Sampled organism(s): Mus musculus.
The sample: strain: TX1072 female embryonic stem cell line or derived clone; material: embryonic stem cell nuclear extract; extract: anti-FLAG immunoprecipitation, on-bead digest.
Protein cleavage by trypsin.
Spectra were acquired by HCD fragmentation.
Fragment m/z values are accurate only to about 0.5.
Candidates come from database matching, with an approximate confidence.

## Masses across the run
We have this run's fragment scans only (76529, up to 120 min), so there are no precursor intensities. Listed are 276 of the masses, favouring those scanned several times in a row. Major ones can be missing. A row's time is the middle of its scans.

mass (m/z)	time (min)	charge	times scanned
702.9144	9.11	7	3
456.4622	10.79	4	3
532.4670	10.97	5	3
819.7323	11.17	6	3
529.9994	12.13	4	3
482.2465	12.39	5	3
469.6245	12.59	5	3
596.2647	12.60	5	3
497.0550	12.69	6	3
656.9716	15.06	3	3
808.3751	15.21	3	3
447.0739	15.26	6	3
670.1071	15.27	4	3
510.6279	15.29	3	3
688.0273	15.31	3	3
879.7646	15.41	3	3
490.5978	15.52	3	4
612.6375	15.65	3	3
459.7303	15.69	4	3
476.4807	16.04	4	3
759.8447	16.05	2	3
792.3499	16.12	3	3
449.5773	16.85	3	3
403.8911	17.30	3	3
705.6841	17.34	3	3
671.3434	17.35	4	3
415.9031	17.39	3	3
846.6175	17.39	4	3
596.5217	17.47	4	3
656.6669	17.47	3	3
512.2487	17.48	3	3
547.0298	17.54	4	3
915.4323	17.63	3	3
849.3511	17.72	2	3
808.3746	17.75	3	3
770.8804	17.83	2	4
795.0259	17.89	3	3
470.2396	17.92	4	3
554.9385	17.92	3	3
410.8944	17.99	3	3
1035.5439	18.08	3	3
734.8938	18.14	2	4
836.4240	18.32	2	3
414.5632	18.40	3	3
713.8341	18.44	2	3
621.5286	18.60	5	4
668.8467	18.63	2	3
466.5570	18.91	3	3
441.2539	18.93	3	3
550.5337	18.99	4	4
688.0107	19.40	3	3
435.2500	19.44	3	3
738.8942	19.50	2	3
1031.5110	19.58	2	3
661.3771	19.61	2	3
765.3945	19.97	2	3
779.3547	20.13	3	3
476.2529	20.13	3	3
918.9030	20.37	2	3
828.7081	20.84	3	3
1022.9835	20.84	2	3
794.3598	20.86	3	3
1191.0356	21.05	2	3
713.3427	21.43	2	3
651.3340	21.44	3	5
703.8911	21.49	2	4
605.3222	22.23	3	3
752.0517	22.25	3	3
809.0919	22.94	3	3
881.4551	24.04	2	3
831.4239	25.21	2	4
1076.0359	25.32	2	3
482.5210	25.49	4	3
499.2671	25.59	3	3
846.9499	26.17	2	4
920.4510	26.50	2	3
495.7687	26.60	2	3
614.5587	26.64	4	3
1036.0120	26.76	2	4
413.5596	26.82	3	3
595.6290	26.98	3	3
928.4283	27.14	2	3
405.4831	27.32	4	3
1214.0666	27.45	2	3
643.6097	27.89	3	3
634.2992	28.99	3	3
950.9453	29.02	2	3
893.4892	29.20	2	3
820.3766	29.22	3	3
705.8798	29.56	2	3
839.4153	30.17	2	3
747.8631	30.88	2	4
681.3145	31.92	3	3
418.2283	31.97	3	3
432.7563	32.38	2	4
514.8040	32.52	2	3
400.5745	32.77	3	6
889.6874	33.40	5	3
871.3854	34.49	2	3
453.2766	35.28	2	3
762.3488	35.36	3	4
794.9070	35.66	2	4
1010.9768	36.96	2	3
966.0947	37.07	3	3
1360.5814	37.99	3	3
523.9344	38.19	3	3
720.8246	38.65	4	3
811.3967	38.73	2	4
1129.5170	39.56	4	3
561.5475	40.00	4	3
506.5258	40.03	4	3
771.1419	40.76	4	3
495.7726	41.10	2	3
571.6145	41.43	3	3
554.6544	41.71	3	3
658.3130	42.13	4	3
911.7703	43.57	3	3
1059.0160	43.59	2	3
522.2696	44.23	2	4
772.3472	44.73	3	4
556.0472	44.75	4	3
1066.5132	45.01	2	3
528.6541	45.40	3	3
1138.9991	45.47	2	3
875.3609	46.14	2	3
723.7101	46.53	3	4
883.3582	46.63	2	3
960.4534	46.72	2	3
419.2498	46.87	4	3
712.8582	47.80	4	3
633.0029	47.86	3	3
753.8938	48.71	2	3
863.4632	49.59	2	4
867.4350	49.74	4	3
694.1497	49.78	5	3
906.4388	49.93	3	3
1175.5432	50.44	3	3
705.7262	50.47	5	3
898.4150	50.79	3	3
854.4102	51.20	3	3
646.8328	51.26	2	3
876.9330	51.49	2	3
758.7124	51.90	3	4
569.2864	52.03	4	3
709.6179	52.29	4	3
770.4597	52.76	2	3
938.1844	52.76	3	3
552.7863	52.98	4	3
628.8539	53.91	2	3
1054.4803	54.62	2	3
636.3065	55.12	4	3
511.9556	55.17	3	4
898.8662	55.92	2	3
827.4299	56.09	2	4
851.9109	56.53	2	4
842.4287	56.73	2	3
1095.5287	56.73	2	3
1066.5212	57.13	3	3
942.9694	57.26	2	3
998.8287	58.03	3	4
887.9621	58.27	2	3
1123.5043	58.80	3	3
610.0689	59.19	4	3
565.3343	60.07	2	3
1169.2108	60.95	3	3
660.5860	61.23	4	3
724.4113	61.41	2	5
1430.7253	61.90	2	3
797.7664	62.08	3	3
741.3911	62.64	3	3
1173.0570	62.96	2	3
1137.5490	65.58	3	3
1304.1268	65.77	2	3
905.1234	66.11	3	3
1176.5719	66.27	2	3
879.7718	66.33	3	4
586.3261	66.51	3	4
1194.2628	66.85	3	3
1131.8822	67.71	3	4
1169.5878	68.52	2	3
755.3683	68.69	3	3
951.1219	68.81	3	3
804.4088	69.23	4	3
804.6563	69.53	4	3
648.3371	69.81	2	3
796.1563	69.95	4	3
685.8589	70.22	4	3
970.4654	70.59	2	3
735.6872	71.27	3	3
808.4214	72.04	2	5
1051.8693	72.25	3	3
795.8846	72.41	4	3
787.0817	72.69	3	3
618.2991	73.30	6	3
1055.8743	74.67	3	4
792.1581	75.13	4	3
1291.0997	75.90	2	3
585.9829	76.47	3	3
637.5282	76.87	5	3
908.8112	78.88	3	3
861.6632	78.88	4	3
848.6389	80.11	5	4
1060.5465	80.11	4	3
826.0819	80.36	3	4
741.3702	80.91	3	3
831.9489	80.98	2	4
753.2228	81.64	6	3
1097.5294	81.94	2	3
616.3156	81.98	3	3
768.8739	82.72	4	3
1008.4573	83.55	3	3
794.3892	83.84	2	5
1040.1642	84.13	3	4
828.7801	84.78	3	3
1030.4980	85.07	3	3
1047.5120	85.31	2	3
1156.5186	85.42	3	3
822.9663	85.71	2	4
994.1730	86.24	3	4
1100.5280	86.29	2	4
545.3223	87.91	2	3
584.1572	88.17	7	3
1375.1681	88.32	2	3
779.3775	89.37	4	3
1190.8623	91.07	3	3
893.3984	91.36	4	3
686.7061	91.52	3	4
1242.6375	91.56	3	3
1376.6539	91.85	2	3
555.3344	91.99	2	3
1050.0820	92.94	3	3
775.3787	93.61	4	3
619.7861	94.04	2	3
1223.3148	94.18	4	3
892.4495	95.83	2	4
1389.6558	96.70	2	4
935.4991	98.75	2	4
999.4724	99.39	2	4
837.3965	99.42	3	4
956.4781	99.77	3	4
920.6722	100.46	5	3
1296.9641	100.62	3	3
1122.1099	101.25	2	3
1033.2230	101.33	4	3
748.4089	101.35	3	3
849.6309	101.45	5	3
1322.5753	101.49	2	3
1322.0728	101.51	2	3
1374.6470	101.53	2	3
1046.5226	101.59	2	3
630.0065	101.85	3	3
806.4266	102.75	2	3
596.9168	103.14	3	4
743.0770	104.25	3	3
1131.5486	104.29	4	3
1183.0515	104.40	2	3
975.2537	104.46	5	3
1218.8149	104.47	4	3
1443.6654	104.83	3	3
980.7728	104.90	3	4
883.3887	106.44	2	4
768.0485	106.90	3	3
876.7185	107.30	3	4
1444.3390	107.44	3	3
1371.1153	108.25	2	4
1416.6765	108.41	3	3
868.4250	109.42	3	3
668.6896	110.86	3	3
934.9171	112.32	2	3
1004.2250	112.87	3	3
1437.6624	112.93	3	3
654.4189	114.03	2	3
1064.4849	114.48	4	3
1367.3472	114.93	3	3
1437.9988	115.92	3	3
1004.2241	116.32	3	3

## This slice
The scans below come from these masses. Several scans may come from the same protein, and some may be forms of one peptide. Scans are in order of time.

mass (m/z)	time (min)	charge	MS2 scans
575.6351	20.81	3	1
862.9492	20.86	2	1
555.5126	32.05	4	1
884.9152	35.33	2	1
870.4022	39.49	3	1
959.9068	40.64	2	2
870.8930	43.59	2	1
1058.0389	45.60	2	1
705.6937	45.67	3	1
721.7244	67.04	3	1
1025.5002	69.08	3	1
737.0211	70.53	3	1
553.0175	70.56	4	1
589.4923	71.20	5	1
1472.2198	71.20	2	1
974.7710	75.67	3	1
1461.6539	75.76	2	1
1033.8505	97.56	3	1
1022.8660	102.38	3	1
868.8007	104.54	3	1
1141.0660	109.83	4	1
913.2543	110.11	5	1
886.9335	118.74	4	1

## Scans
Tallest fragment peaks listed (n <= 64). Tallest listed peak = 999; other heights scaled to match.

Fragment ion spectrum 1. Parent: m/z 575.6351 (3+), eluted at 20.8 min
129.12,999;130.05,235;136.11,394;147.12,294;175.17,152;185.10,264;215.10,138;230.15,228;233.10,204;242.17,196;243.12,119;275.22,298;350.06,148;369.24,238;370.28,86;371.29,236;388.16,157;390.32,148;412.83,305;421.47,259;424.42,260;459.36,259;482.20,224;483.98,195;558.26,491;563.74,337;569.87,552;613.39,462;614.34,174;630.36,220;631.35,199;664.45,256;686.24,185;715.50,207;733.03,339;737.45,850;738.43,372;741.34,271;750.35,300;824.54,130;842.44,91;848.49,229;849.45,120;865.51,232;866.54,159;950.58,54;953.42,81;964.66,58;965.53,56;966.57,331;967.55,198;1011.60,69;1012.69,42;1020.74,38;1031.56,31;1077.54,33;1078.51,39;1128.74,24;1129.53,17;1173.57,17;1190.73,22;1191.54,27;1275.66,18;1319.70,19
Peak annotations:
- y1-H2O, 129.12
- y6, 737.45
- parent-H2O+++, 569.87
- b5-H2O, 613.39
- imm. Y, 136.11
- y6 M+1, 738.43
- y12++, 733.03
- y8, 966.57
- y2, 275.22
- y1, 147.12
- b6-H2O, 741.34
- y7-H2O++, 424.42
- y4, 459.36
- y6++, 369.24
- y3-NH3 or b3-H2O, 371.29
- y7, 865.51
- y7-NH3, 848.49
- y4++, 230.15
- a2, 233.10
- y8 M+1, 967.55
- y8++, 483.98
- y7 M+1, 866.54
- y7-NH3 M+1, 849.45
- b7-H2O, 842.44
- y9-NH3, 1077.54
- y10-NH3, 1190.73
Match: EMKELQTQYDALKK
Confidence in the match: 99%
Protein: Unconventional myosin-XVIIIa (Myo18a, Q9JMH9)

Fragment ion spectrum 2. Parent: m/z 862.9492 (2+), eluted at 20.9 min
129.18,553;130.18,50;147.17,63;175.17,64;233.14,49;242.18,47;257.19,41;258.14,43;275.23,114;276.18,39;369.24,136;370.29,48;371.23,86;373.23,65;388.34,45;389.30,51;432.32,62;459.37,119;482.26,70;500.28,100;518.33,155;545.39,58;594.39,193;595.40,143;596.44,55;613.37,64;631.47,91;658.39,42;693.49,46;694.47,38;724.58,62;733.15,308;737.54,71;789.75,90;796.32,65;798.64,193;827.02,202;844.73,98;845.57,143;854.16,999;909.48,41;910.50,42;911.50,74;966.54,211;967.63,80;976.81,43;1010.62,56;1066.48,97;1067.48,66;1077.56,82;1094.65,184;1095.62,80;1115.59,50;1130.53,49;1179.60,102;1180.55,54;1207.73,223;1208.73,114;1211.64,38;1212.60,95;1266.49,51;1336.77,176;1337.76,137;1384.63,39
The same neutral mass as scan 1, at another charge and at about the same time. Shared peaks include that scan's y1, y2, y4, y6, y8 and y12++.
Peak annotations:
- parent-H2O++, 854.16
- y1-H2O, 129.18
- y12++, 733.15
- y10, 1207.73
- y8, 966.54
- y13++, 798.64
- y9, 1094.65
- y11, 1336.77
- b4, 518.33
- y4, 459.37
- y10 M+1, 1208.73
- y2, 275.23
- b4-H2O, 500.28
- b5, 631.47
- b3-H2O, 371.23
- y9-NH3, 1077.56
- y8 M+1, 967.63
- y9 M+1, 1095.62
- y6, 737.54
- b5-H2O, 613.37
- y1, 147.17
- b10, 1266.49
- b3, 389.30
- a2, 233.14
- y3, 388.34
- y2-H2O, 257.19
Match: EMKELQTQYDALKK
Confidence in the match: 99%
Protein: Unconventional myosin-XVIIIa (Myo18a, Q9JMH9)

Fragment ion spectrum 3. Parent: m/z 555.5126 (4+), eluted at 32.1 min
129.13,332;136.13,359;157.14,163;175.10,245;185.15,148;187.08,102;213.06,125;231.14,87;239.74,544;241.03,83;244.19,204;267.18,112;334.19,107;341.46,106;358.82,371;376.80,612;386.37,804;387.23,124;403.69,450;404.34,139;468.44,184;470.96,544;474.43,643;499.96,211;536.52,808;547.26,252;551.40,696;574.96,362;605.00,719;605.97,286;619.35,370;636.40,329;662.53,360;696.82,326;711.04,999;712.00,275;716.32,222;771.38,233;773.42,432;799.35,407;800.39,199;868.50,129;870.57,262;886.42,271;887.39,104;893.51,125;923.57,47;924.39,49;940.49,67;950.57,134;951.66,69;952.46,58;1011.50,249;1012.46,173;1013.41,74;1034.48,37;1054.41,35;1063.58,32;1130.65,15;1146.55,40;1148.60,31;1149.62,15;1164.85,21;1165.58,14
Peak annotations:
- y11++, 711.04
- y8++, 536.52
- y9++, 605.00
- parent-H2O++++, 551.40
- y11+++, 474.43
- y3++, 239.74
- y7++, 470.96
- y9+++, 403.69
- b6, 799.35
- b9++, 574.96
- y10++, 662.53
- imm. Y, 136.13
- b5, 636.40
- y16+++, 696.82
- b8, 1011.50
- y1, 175.10
- a6, 771.38
- b6 M+1, 800.39
- b8 M+1, 1012.46
- y1-H2O, 157.14
- a7, 868.50
- a2, 267.18
- y7, 940.49
- y7-NH3, 923.57
- y8-NH3, 1054.41
- b9, 1148.60
- b9 M+1, 1149.62
Match: MYRQGYPDHMVFSEFRR
Confidence in the match: 99%
Protein: Unconventional myosin-XVIIIa (Myo18a, Q9JMH9)

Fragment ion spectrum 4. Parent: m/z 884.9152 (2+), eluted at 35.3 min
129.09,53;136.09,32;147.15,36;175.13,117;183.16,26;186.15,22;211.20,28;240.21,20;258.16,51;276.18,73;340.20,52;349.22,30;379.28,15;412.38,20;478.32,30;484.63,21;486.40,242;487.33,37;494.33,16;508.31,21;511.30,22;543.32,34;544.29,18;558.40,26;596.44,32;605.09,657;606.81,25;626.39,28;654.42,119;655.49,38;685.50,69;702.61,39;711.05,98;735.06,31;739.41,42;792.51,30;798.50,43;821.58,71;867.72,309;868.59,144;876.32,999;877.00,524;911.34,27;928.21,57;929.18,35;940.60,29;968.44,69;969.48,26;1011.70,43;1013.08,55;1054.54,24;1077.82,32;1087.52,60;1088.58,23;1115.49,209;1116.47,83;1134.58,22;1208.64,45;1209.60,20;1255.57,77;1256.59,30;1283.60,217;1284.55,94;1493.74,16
Relative to scan 3, this peptide measures about 450.21 Da lighter. Shared peaks include that scan's y1, y7, y9++ and y11++. Moved by the same mass: scan 3's b5 to 186.15 (b2 here), b6 to 349.22 (b3 here).
Peak annotations:
- parent-H2O++, 876.32
- y9++, 605.09
- y1, 175.13
- y11++, 711.05
- y9, 1208.64
- b5-H2O, 543.32
- imm. Y, 136.09
- y12++, 792.51
- y3, 478.32
- b3, 349.22
- y7, 940.60
- b8-NH3, 911.34
- y8-NH3, 1054.54
- b2, 186.15
- a10, 1134.58
- y9 M+1, 1209.60
Match: QGYPDHMVFSEFRR
Confidence in the match: 99%
Protein: Unconventional myosin-XVIIIa (Myo18a, Q9JMH9)

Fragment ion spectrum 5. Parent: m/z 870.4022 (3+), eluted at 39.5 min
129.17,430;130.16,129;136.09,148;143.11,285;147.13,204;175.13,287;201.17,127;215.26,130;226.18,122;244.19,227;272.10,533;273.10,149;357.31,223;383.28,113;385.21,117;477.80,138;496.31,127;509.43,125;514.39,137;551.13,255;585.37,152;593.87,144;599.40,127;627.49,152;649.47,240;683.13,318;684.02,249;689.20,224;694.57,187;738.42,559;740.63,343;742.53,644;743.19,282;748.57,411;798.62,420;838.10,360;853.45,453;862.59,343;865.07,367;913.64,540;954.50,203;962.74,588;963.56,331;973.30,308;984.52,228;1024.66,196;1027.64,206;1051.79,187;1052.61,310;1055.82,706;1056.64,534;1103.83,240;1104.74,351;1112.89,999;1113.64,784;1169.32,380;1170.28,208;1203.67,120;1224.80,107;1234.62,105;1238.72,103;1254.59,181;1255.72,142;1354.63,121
Peak annotations:
- y19++, 1112.89
- y18++, 1055.82
- y19+++, 742.53
- y16++, 962.74
- y15++, 913.64
- b3, 272.10
- y13++, 798.62
- y20++, 1169.32
- y12++, 740.63
- y11++, 683.13
- y1, 175.13
- b2, 143.11
- b13-H2O++, 649.47
- a3, 244.19
- y17++, 1027.64
- y7, 1051.79
- imm. Y, 136.09
- b14-H2O, 1354.63
- b4, 385.21
Match: AAEINGEVDDDDAGGEWR(cit)LKYER
Confidence in the match: 35%
Not ruled out: AAEINGEVDDDDAGGEWRLKYER via the M+1 peak (10%)
The extra dalton could be deamidation or an isotope peak.
Protein: Unconventional myosin-XVIIIa (Myo18a, Q9JMH9), if the peptide is right

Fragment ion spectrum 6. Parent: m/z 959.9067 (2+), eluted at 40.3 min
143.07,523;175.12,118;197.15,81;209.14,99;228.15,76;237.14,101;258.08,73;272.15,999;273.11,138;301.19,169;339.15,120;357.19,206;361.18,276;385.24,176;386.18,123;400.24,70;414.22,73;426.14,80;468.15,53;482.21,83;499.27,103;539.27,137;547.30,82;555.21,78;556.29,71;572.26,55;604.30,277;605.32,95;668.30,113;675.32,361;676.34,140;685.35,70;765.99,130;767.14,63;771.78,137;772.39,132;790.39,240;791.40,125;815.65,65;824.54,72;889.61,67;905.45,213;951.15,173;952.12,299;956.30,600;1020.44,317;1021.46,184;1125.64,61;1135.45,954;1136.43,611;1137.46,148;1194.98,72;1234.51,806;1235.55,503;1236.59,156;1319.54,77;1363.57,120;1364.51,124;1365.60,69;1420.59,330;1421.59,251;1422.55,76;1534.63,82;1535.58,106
Peak annotations:
- b3, 272.15
- y10, 1135.45
- y11, 1234.51
- y10 M+1, 1136.43
- b2, 143.07
- y11 M+1, 1235.55
- y6, 675.32
- y13, 1420.59
- y9, 1020.44
- y5, 604.30
- y2, 361.18
- y13 M+1, 1421.59
- y7, 790.39
- y8, 905.45
- a4, 357.19
- y9 M+1, 1021.46
- b4, 385.24
- parent-H2O++, 951.15
- y6 M+1, 676.34
- b6-NH3, 539.27
- y7-H2O, 772.39
- y7 M+1, 791.40
- y12 M+1, 1364.51
- y12, 1363.57
- y1, 175.12
- b7-NH3, 668.30
- b5, 499.27
- y5 M+1, 605.32
- b5-NH3, 482.21
- y4, 547.30
- y14, 1534.63
- y15++, 824.54
- b6, 556.29
- b7, 685.35
Match: AAEINGEVDDDDAGGEWR
Confidence in the match: 99%
Protein: Unconventional myosin-XVIIIa (Myo18a, Q9JMH9)

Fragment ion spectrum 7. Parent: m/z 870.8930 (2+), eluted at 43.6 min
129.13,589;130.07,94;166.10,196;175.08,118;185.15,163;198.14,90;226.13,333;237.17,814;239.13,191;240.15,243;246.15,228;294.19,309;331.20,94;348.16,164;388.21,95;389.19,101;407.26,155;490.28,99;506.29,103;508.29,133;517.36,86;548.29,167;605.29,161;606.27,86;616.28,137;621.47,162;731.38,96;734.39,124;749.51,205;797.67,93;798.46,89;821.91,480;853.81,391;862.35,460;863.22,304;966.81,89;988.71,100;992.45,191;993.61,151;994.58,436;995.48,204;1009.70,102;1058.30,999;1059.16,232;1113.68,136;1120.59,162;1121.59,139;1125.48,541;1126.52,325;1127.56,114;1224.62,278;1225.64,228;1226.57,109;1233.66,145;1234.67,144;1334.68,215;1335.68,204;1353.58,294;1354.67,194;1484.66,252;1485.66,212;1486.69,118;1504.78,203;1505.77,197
Peak annotations:
- y9, 1125.48
- parent-H2O++, 862.35
- y8, 994.58
- y9 M+1, 1126.52
- y11, 1353.58
- y10, 1224.62
- y12, 1484.66
- b2-NH3, 240.15
- y10 M+1, 1225.64
- y2, 246.15
- y12 M+1, 1485.66
- y8 M+1, 995.48
- y11 M+1, 1354.67
- b2-H2O, 239.13
- y5, 605.29
- b5, 616.28
- y6, 734.39
- y1, 175.08
- y4, 506.29
- b3, 388.21
- b4, 517.36
- y5 M+1, 606.27
Match: KQMEVMEMEVMEAR
Confidence in the match: 99%
Protein: Unconventional myosin-XVIIIa (Myo18a, Q9JMH9)

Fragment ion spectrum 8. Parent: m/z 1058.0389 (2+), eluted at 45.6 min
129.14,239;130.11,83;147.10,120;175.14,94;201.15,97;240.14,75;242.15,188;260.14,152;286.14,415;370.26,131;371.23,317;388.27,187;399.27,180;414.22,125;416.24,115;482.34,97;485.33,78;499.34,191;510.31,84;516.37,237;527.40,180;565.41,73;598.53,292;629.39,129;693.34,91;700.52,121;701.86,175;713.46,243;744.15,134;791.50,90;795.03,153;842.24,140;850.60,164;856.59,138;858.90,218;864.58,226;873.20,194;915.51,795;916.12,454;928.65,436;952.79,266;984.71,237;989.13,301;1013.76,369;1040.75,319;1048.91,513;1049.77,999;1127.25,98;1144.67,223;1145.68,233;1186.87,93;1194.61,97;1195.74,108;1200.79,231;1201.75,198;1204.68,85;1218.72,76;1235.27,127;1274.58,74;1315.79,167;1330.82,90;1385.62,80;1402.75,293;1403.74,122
Peak annotations:
- b9, 915.51
- parent-H2O++, 1048.91
- b17++, 928.65
- b3, 286.14
- a4 or y3-NH3, 371.23
- y12, 1402.75
- b6, 598.53
- b7, 713.46
- y1-H2O, 129.14
- y4, 516.37
- y8, 984.71
- y10, 1200.79
- b16++, 864.58
- y10 M+1, 1201.75
- a5 or y4-NH3, 499.34
- y3, 388.27
- b5, 527.40
- b4, 399.27
- y11, 1315.79
- y14++, 795.03
- y2, 260.14
- y7, 856.59
- b14++, 744.15
- y3-H2O, 370.26
- y5, 629.39
- y12 M+1, 1403.74
- y6, 700.52
- y1, 147.10
- b5-NH3, 510.31
Match: LGDLQADSDESQRALQQLK
Confidence in the match: 99%
Protein: Unconventional myosin-XVIIIa (Myo18a, Q9JMH9)

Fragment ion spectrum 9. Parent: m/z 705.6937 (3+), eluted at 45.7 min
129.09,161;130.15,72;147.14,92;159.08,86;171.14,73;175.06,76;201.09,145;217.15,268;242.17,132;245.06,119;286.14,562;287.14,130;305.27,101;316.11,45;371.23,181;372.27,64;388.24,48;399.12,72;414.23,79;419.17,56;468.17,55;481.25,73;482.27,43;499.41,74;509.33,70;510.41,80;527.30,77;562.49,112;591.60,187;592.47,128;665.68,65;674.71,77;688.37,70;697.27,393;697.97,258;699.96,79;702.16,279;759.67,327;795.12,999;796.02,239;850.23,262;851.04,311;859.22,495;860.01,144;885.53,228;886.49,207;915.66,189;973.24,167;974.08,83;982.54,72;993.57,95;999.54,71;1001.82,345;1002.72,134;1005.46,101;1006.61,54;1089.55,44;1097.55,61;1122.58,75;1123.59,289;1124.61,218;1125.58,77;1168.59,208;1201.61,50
Same neutral mass as scan 8, at another charge and at about the same time. The peaks in common include that scan's b3, b4, b5, y1, y3 and y14++.
Peak annotations:
- y14++, 795.12
- b3, 286.14
- y15++, 859.22
- y18++, 1001.82
- y13++, 759.67
- y12++, 702.16
- y16++, 915.66
- y3-NH3 or a4, 371.23
- y17++, 973.24
- y1-H2O, 129.09
- y2-H2O, 242.17
- y1, 147.14
- b5-NH3, 510.41
- b5, 527.30
- b2, 171.14
- b4, 399.12
- b5-H2O, 509.33
- y3, 388.24
Match: LGDLQADSDESQRALQQLK
Confidence in the match: 99%
Protein: Unconventional myosin-XVIIIa (Myo18a, Q9JMH9)

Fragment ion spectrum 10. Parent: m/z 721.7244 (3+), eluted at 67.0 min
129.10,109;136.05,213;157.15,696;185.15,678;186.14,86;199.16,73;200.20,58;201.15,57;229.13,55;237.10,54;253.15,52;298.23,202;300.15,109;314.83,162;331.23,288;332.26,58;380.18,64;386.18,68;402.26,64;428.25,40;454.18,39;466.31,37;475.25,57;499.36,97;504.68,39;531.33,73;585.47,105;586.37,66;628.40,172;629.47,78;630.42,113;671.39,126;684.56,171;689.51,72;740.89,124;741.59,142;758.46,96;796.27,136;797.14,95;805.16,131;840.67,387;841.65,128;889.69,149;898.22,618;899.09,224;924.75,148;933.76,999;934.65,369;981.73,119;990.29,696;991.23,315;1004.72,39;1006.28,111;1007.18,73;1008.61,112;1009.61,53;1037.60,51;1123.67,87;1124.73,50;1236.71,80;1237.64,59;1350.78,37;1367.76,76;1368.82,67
Peak annotations:
- y17++, 933.76
- a2, 157.15
- y18++, 990.29
- b2, 185.15
- y16++, 898.22
- y15++, 840.67
- y3, 331.23
- b3, 298.23
- y12++, 684.56
- y14++, 805.16
- y13++, 740.89
- y6, 630.42
- y9, 1008.61
- y1-H2O, 129.10
- y5-NH3, 499.36
- y7, 758.46
- y10, 1123.67
- y11, 1236.71
- y12, 1367.76
- y12 M+1, 1368.82
- y4, 402.26
- y11 M+1, 1237.64
- y9 M+1, 1009.61
- y19-H2O++, 1037.60
- y10 M+1, 1124.73
- y12-NH3, 1350.78
- b5-H2O, 466.31
Match: ALLADAQIMLDHLKNNAPSK
Confidence in the match: 99%
Protein: Unconventional myosin-XVIIIa (Myo18a, Q9JMH9)

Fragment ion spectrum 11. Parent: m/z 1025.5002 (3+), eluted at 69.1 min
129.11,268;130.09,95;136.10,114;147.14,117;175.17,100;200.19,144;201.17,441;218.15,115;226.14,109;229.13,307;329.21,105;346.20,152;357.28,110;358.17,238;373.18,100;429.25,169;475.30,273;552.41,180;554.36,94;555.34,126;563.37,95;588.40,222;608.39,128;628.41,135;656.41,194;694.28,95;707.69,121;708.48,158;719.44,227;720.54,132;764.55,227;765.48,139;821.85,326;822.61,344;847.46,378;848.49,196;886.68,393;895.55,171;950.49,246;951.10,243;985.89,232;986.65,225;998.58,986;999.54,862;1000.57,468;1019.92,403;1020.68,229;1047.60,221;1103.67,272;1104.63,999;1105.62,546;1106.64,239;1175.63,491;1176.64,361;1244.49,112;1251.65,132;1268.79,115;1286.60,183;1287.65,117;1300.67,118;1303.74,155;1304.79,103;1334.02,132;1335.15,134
Peak annotations:
- y10, 1104.63
- y10 M+1, 1105.62
- y11, 1175.63
- a2, 201.17
- b15++, 886.68
- y7, 847.46
- y11 M+1, 1176.64
- b14++, 821.85
- b2, 229.13
- y4, 475.30
- y1-H2O, 129.11
- b16++, 950.49
- b3, 358.17
- b17++, 985.89
- y6, 719.44
- b13++, 764.55
- y5, 588.40
- y9, 1047.60
- y7 M+1, 848.49
- b6, 656.41
- y16++, 895.55
- b4, 429.25
- y12, 1303.74
- y3, 346.20
- y2-H2O, 200.19
- a6, 628.41
- y6 M+1, 720.54
- b23++, 1300.67
- y1, 147.14
- y2, 218.15
- b22++, 1244.49
- y12 M+1, 1304.79
Match: DLEAKVKDQEEELDEQAGSIQMLEQAK
Confidence in the match: 99%
Protein: Unconventional myosin-XVIIIa (Myo18a, Q9JMH9)

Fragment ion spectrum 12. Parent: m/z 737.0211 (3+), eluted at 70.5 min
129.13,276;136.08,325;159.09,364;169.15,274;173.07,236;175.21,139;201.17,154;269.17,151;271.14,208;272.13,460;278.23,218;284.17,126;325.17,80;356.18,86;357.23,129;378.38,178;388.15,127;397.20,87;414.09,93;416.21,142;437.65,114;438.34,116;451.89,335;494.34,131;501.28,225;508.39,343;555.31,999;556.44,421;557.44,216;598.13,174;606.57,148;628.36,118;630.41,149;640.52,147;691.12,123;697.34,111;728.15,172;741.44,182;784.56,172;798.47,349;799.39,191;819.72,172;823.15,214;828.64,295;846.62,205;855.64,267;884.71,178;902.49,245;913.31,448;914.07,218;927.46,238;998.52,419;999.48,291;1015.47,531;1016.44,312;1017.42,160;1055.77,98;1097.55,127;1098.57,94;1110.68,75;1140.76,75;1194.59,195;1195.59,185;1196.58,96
Peak annotations:
- y5, 555.31
- b8, 1015.47
- y2, 272.13
- y5 M+1, 556.44
- y9, 998.52
- imm. W, 159.09
- y7, 798.47
- b8++, 508.39
- b7++, 451.89
- b8 M+1, 1016.44
- y9 M+1, 999.48
- b7, 902.49
- y8, 927.46
- y5++, 278.23
- y11, 1194.59
- y7 M+1, 799.39
- y11 M+1, 1195.59
- y6, 741.44
- b6++, 378.38
- y13++, 728.15
- y3++, 201.17
- b2, 269.17
- b10++, 606.57
- b3, 416.21
- y1, 175.21
- a3, 388.15
- y10, 1097.55
- b12-H2O++, 697.34
- y10 M+1, 1098.57
Match: MHFVHCFLPVAEGWPGEPR
Confidence in the match: 99%
Protein: Unconventional myosin-XVIIIa (Myo18a, Q9JMH9)

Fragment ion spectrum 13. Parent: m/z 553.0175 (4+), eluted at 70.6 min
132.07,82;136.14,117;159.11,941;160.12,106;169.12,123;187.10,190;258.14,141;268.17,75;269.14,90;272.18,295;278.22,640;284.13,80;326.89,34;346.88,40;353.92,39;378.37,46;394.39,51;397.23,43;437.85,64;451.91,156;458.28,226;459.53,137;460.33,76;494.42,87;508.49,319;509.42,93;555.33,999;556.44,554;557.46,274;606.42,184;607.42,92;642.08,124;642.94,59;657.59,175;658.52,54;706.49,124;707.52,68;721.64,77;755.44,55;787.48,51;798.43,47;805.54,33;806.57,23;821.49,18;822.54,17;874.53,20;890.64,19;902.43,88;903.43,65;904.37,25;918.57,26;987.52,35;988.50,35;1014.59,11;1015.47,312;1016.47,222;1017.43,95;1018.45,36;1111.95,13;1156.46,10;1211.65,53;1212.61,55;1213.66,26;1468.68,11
The same neutral mass as scan 12, in a different charge state and at about the same time. Recurring here: scan 12's b7++, b8, b8++, b10++, y2, y5, y5++ and y7.
Peak annotations:
- y5, 555.33
- imm. W, 159.11
- y5++, 278.22
- b8++, 508.49
- b8, 1015.47
- y2, 272.18
- y4, 458.28
- b8 M+1, 1016.47
- b10++, 606.42
- b7++, 451.91
- b4++, 258.14
- b12++, 706.49
- b11++, 642.08
- b2, 269.14
- b7, 902.43
- b7 M+1, 903.43
- b6, 755.44
- b10, 1211.65
- y7, 798.43
- b6++, 378.37
- a8, 987.52
- b5++, 326.89
- b13, 1468.68
Match: MHFVHCFLPVAEGWPGEPR
Confidence in the match: 99%
Protein: Unconventional myosin-XVIIIa (Myo18a, Q9JMH9)

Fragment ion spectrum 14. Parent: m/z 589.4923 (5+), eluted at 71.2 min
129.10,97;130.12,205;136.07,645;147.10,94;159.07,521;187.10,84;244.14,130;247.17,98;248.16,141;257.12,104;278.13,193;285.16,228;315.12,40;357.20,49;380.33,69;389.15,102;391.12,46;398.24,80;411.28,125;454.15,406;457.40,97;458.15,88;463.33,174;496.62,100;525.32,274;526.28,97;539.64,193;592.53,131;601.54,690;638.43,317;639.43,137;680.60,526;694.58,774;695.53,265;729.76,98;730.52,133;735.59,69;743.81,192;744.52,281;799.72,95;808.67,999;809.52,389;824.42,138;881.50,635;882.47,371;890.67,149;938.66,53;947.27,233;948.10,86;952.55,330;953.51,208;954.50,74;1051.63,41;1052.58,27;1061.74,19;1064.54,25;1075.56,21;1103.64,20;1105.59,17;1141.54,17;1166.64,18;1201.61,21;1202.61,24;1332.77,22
Peak annotations:
- b14++, 808.67
- b12++, 694.58
- b11++, 601.54
- imm. Y, 136.07
- y7, 881.50
- imm. W, 159.07
- y7 M+1, 882.47
- y8, 952.55
- y5, 638.43
- y4, 525.32
- b16++, 947.27
- b2, 285.16
- y8 M+1, 953.51
- y1-NH3, 130.12
- b14+++, 539.64
- b13++, 743.81
- b12+++, 463.33
- y2, 248.16
- y6, 824.42
- y5 M+1, 639.43
- y3, 411.28
- a2, 257.12
- b13+++, 496.62
- y12++, 729.76
- y1-H2O, 129.10
- y4 M+1, 526.28
- y1, 147.10
- b3, 398.24
- b3-H2O, 380.33
- y9, 1051.63
- y9 M+1, 1052.58
- b11, 1201.61
Match: HFLLGHSHGTNWVEYNVAGWLNYTK
Confidence in the match: 99%
Protein: Unconventional myosin-XVIIIa (Myo18a, Q9JMH9)

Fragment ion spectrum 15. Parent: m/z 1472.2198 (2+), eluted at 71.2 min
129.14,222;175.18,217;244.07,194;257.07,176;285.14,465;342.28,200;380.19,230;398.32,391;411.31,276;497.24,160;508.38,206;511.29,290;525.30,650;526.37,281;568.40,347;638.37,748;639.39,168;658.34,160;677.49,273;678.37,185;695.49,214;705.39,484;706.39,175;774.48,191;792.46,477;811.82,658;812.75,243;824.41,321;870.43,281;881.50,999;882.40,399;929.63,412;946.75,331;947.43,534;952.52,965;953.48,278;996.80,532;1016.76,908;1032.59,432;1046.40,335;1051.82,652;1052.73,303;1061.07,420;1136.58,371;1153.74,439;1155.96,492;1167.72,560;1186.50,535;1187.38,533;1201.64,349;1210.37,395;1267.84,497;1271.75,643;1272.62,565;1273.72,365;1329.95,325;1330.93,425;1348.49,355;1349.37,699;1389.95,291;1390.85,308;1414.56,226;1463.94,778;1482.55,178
Same neutral mass as scan 14, in a different charge state and at about the same time. Recurring here: scan 14's b3, b11, y3, y4, y5, y6, y7 and y8.
Peak annotations:
- y7, 881.50
- y8, 952.52
- y5, 638.37
- y4, 525.30
- b6, 705.39
- b7, 792.46
- b2, 285.14
- b20++, 1153.74
- y7 M+1, 882.40
- b21++, 1210.37
- b3, 398.32
- b11, 1201.64
- b5, 568.40
- y6, 824.41
- b4, 511.29
- y4 M+1, 526.37
- y8 M+1, 953.48
- y3, 411.31
- a6, 677.49
- b3-H2O, 380.19
- y1-H2O, 129.14
- b7-H2O, 774.48
- a2, 257.07
- b6 M+1, 706.39
- y5 M+1, 639.39
Match: HFLLGHSHGTNWVEYNVAGWLNYTK
Confidence in the match: 99%
Protein: Unconventional myosin-XVIIIa (Myo18a, Q9JMH9)

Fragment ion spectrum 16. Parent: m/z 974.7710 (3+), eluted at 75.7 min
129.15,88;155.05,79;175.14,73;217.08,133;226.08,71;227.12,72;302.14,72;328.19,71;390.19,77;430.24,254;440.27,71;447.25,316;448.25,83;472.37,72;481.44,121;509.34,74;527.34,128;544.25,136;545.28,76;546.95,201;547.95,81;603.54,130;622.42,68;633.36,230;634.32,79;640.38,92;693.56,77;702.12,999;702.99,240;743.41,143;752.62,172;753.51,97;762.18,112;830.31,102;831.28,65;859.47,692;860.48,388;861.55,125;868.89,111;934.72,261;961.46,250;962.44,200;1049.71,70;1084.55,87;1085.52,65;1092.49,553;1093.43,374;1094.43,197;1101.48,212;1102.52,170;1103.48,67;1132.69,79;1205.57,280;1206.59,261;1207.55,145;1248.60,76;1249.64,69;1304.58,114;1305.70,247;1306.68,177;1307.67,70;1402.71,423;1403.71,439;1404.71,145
Peak annotations:
- y13++, 702.12
- y8, 859.47
- b10, 1092.49
- y13 M+1, 1403.71
- y13, 1402.71
- y8 M+1, 860.48
- b10 M+1, 1093.43
- y5, 447.25
- b11, 1205.57
- b11 M+1, 1206.59
- y5-NH3 or y8++, 430.24
- b9, 961.46
- y12, 1305.70
- y6, 633.36
- y10, 1101.48
- b10++, 546.95
- y12 M+1, 1306.68
- y14++, 752.62
- y10 M+1, 1102.52
- b7, 743.41
- b11++, 603.54
- b5, 527.34
- b9++, 481.44
- b12, 1304.58
- b8, 830.31
- b6, 640.38
- y10-NH3, 1084.55
- y5 M+1, 448.25
- y6 M+1, 634.32
- y4, 390.19
- y11, 1248.60
- b5-H2O, 509.34
- b4, 440.27
- y11 M+1, 1249.64
- b6-H2O, 622.42
- b8 M+1, 831.28
- y10-NH3 M+1, 1085.52
Match: SSQHSLCSMMIVDTPGFQNPEWGGSAR
Confidence in the match: 99%
Protein: Unconventional myosin-XVIIIa (Myo18a, Q9JMH9)

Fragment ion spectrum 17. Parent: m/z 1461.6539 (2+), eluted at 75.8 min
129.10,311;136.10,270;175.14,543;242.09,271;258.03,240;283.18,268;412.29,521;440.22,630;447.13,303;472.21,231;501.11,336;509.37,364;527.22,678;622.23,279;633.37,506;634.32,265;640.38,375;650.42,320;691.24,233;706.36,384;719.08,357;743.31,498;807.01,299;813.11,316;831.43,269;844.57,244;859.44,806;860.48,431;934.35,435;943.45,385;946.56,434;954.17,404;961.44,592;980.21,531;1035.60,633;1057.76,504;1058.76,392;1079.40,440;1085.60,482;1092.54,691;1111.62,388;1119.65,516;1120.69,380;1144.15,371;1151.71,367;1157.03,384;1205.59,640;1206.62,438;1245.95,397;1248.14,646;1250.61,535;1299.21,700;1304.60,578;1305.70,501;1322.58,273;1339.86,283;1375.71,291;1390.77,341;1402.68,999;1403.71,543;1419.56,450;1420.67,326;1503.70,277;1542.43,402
The same neutral mass as scan 16, at another charge and at about the same time. The peaks in common include that scan's b9, b10, b11, b12, y5, y6, y8 and y13.
Peak annotations:
- y13, 1402.68
- y8, 859.44
- b10, 1092.54
- b5, 527.22
- b11, 1205.59
- b4, 440.22
- b9, 961.44
- b12, 1304.60
- y1 or b2, 175.14
- y13 M+1, 1403.71
- y6, 633.37
- b7, 743.31
- b13, 1419.56
- b11 M+1, 1206.62
- y8 M+1, 860.48
- b9-H2O, 943.45
- b6, 640.38
- b13 M+1, 1420.67
- y5, 447.13
- b6-H2O, 622.23
- y14, 1503.70
- y6 M+1, 634.32
Match: SSQHSLCSMMIVDTPGFQNPEWGGSAR
Confidence in the match: 99%
Protein: Unconventional myosin-XVIIIa (Myo18a, Q9JMH9)

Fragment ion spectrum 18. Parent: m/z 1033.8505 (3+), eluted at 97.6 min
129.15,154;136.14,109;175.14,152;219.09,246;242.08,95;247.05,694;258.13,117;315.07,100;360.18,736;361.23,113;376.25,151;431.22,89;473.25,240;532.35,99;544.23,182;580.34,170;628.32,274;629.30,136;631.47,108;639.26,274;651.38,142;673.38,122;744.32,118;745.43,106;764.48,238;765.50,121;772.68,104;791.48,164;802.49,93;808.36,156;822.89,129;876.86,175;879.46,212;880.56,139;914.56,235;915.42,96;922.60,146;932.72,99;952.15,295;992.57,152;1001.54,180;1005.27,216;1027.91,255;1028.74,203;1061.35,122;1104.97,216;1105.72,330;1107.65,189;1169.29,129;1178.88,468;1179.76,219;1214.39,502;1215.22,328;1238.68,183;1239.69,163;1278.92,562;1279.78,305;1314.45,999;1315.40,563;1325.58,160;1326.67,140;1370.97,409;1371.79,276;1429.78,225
Peak annotations:
- y23++, 1314.45
- b3, 360.18
- b2, 247.05
- y22++, 1278.92
- y21++, 1214.39
- y20++, 1178.88
- y24++, 1370.97
- y25+++, 952.15
- parent-H2O+++, 1027.91
- a2, 219.09
- b4, 473.25
- y7, 764.48
- y17++, 1005.27
- y19++, 1104.97
- y8, 879.46
- y10, 1107.65
- b5, 544.23
- y15++ or y23+++, 876.86
- y5, 580.34
- y1-H2O, 129.15
- y9, 992.57
- y3, 376.25
- y6, 651.38
- y8 M+1, 880.56
- b6, 673.38
- y7 M+1, 765.50
- b7, 744.32
- y2-NH3, 258.13
- b3 M+1, 361.23
Match: DMLLAEAFSLKQQMEEKDLDIAGFTQK
Confidence in the match: 99%
Protein: Unconventional myosin-XVIIIa (Myo18a, Q9JMH9)

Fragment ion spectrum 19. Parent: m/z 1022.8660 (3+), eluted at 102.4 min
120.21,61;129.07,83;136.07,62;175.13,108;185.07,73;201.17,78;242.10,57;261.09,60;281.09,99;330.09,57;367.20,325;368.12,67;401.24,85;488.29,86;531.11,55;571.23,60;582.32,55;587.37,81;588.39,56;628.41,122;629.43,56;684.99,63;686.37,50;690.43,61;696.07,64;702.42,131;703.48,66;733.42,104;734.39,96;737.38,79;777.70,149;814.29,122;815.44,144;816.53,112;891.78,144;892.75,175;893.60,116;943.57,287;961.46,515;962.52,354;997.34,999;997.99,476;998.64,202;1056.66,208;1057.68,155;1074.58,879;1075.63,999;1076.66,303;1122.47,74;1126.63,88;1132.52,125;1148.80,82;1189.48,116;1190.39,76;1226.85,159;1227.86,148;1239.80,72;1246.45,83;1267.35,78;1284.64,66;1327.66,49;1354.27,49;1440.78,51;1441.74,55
Peak annotations:
- y19++, 997.34
- b10, 1074.58
- b9, 961.46
- b9 M+1, 962.52
- b7++, 367.20
- y8, 943.57
- y9, 1056.66
- y11, 1226.85
- y9 M+1, 1057.68
- y11 M+1, 1227.86
- y7, 815.44
- y6, 702.42
- y15++, 814.29
- y1, 175.13
- b7, 733.42
- b22++, 1126.63
- y4, 488.29
- y3, 401.24
- a1, 129.07
- y5, 587.37
- y3++, 201.17
- y6 M+1, 703.48
- b14 M+1, 1441.74
- b14, 1440.78
Match: RVSSSSELDLPPGDPCEAGLLQLDVSLLR
Confidence in the match: 99%
Protein: Unconventional myosin-XVIIIa (Myo18a, Q9JMH9)

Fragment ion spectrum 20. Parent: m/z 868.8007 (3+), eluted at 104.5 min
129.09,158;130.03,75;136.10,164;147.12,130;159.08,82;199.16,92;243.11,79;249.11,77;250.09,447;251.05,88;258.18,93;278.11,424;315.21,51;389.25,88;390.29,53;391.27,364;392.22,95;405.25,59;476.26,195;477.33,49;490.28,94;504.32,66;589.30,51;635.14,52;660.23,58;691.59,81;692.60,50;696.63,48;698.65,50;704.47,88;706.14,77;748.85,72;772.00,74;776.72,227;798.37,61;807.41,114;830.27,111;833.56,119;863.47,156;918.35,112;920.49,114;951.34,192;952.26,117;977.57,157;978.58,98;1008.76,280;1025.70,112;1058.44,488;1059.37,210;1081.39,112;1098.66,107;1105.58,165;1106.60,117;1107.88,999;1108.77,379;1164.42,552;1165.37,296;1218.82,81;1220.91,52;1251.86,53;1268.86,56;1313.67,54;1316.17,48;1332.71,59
Peak annotations:
- y19++, 1107.88
- y20++, 1164.42
- y18++, 1058.44
- a2, 250.09
- b2, 278.11
- b3, 391.27
- y17++, 1008.76
- y20+++, 776.72
- y16++ or b16++, 951.34
- imm. Y, 136.10
- y1-H2O, 129.09
- y1, 147.12
- y7 or b7, 833.56
- b14++, 830.27
- y19-H2O++, 1098.66
- b3 M+1, 392.22
- b4, 490.28
- y2-H2O, 258.18
- y6 or b6, 704.47
- y3, 389.25
- y4, 504.32
- b21-H2O++, 1220.91
- b5, 589.30
Match: NYIVVDEKRAVEELLESLDLEK
Confidence in the match: 99%
Protein: Unconventional myosin-XVIIIa (Myo18a, Q9JMH9)

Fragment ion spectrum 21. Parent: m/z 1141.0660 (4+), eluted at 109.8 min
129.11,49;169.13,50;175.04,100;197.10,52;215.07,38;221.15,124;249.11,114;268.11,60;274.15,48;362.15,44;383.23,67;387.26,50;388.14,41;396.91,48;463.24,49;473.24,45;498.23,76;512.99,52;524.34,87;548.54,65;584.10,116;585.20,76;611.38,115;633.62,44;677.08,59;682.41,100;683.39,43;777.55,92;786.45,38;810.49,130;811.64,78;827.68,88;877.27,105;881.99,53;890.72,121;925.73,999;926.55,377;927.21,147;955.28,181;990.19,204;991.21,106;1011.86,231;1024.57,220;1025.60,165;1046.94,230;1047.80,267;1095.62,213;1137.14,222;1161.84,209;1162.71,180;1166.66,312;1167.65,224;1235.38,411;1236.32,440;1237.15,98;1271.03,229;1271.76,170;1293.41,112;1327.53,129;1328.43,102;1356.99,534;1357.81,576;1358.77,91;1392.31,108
Peak annotations:
- y18++ or y8, 925.73
- b22++, 1356.99
- y23++, 1235.38
- y11, 1166.66
- b16++, 1011.86
- y20++ or b17++, 1046.94
- y24++, 1271.03
- y11 M+1, 1167.65
- y9, 1024.57
- y10, 1095.62
- y22++, 1161.84
- y19++, 990.19
- b15++, 955.28
- y9 M+1, 1025.60
- y7, 810.49
- y25++, 1327.53
- a2, 221.15
- b14++, 890.72
- y11++, 584.10
- y5, 611.38
- b2, 249.11
- y17++, 877.27
- y1, 175.04
- y6, 682.41
- y16++, 827.68
- y4, 524.34
- y7 M+1, 811.64
- y10++, 548.54
- y13++, 677.08
- y9++, 512.99
- y3, 387.26
- y8++, 463.24
- y2, 274.15
- b4-NH3, 473.24
- b3, 362.15
- y12++, 633.62
- y6 M+1, 683.39
Match: TFLQELERYKEDNIELAFDDLEPVADDSVAAVDQASHLVR
Confidence in the match: 99%
Protein: Unconventional myosin-XVIIIa (Myo18a, Q9JMH9)

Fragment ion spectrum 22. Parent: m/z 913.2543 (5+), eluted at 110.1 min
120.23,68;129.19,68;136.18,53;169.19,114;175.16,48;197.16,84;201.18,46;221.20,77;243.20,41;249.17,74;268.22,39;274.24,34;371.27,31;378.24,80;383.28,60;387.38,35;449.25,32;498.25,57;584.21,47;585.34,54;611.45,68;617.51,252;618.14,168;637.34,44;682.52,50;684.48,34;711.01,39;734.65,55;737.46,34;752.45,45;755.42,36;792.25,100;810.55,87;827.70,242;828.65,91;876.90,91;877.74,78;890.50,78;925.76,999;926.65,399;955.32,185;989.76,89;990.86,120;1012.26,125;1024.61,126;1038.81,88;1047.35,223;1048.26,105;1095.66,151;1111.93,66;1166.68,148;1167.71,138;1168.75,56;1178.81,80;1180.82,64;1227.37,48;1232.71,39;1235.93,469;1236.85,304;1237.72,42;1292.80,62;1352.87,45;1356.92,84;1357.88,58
Peak annotations:
- y18++ or y8, 925.76
- b20++, 1235.93
- y16++, 827.70
- b17++, 1047.35
- b15++, 955.32
- y10, 1095.66
- y11, 1166.68
- y11 M+1, 1167.71
- y9, 1024.61
- y15++, 792.25
- y17++, 876.90
- y7, 810.55
- b22++, 1356.92
- b14++, 890.50
- a2, 221.20
- b2, 249.17
- imm. F, 120.23
- y5, 611.45
- y14++, 734.65
- imm. Y, 136.18
- y6, 682.52
- y1, 175.16
- y13, 1352.87
- y3, 387.38
- y2, 274.24
Match: TFLQELERYKEDNIELAFDDLEPVADDSVAAVDQASHLVR via the M+1 peak
Confidence in the match: 35%
Not ruled out: TFLQELERYKEDN(deam)IELAFDDLEPVADDSVAAVDQASHLVR (30%); TFLQ(deam)ELERYKEDNIELAFDDLEPVADDSVAAVDQASHLVR (15%)
Protein: Unconventional myosin-XVIIIa (Myo18a, Q9JMH9), if the peptide is right

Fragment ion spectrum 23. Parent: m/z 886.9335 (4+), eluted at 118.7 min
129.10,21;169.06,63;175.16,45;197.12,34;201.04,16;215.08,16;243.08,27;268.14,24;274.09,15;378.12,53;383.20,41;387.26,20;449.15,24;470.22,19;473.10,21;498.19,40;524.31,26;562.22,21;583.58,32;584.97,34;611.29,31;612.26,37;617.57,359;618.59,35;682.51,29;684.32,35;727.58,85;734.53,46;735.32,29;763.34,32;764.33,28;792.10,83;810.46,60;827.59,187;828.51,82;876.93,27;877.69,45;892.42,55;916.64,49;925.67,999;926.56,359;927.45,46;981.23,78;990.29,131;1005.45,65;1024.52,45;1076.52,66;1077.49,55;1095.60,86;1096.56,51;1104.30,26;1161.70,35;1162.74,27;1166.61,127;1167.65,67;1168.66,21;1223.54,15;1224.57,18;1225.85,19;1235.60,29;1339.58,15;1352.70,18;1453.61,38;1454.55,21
Compared with scan 21, the neutral mass is about 1016.53 Da lighter. Recurring here: that scan's y7, y9, y10, y11, y16++, y17++, y19++ and y22++.
Peak annotations:
- y18++, 925.67
- y18+++, 617.57
- y16++, 827.59
- y19++, 990.29
- y11, 1166.61
- y10, 1095.60
- b12++, 727.58
- y15++, 792.10
- y11 M+1, 1167.65
- b9, 1076.52
- b8, 1005.45
- y7, 810.46
- b7, 892.42
- y10 M+1, 1096.56
- y14++, 734.53
- y9, 1024.52
- y1, 175.16
- b12, 1453.61
- b10++, 612.26
- y22++, 1161.70
- b6, 763.34
- y5, 611.29
- y6, 682.51
- y17++, 876.93
- y21++, 1104.30
- y4, 524.31
- b12 M+1, 1454.55
- y3, 387.26
- y13, 1352.70
- b10, 1223.54
Match: YKEDNIELAFDDLEPVADDSVAAVDQASHLVR
Confidence in the match: 99%
Protein: Unconventional myosin-XVIIIa (Myo18a, Q9JMH9)

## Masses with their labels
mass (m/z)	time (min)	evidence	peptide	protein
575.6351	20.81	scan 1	EMKELQTQYDALKK	Myo18a
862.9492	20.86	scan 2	EMKELQTQYDALKK	Myo18a
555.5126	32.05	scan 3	MYRQGYPDHMVFSEFRR	Myo18a
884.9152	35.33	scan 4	QGYPDHMVFSEFRR	Myo18a
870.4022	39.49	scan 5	AAEINGEVDDDDAGGEWR(cit)LKYER (only a guess)	Myo18a, if the peptide is right
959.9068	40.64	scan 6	AAEINGEVDDDDAGGEWR	Myo18a
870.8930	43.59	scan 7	KQMEVMEMEVMEAR	Myo18a
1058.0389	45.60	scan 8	LGDLQADSDESQRALQQLK	Myo18a
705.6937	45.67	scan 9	LGDLQADSDESQRALQQLK	Myo18a
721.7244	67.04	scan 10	ALLADAQIMLDHLKNNAPSK	Myo18a
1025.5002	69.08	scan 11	DLEAKVKDQEEELDEQAGSIQMLEQAK	Myo18a
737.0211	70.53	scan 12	MHFVHCFLPVAEGWPGEPR	Myo18a
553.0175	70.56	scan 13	MHFVHCFLPVAEGWPGEPR	Myo18a
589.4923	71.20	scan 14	HFLLGHSHGTNWVEYNVAGWLNYTK	Myo18a
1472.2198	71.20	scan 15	HFLLGHSHGTNWVEYNVAGWLNYTK	Myo18a
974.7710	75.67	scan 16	SSQHSLCSMMIVDTPGFQNPEWGGSAR	Myo18a
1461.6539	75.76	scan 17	SSQHSLCSMMIVDTPGFQNPEWGGSAR	Myo18a
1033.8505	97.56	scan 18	DMLLAEAFSLKQQMEEKDLDIAGFTQK	Myo18a
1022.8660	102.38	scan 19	RVSSSSELDLPPGDPCEAGLLQLDVSLLR	Myo18a
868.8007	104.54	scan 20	NYIVVDEKRAVEELLESLDLEK	Myo18a
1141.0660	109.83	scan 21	TFLQELERYKEDNIELAFDDLEPVADDSVAAVDQASHLVR	Myo18a
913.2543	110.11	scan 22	TFLQELERYKEDNIELAFDDLEPVADDSVAAVDQASHLVR via the M+1 peak (only a guess)	Myo18a, if the peptide is right
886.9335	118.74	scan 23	YKEDNIELAFDDLEPVADDSVAAVDQASHLVR	Myo18a

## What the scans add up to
- Scans 1, 2, 3, 4, 6, 7, 8, 9, 10, 11, 12, 13, 14, 15, 16, 17, 18, 19, 20, 21 and 23: 16 peptides of Unconventional myosin-XVIIIa (Myo18a, Q9JMH9). These scans cover residues 775-801, 825-864, 922-946, 1037-1055, 1061-1089, 1103-1119, 1135-1156, 1321-1347, 1351-1368, 1407-1425, 1485-1511, 1542-1568 and 1659-1678 of its 2050 residues. Scans 5 and 22 may belong here too.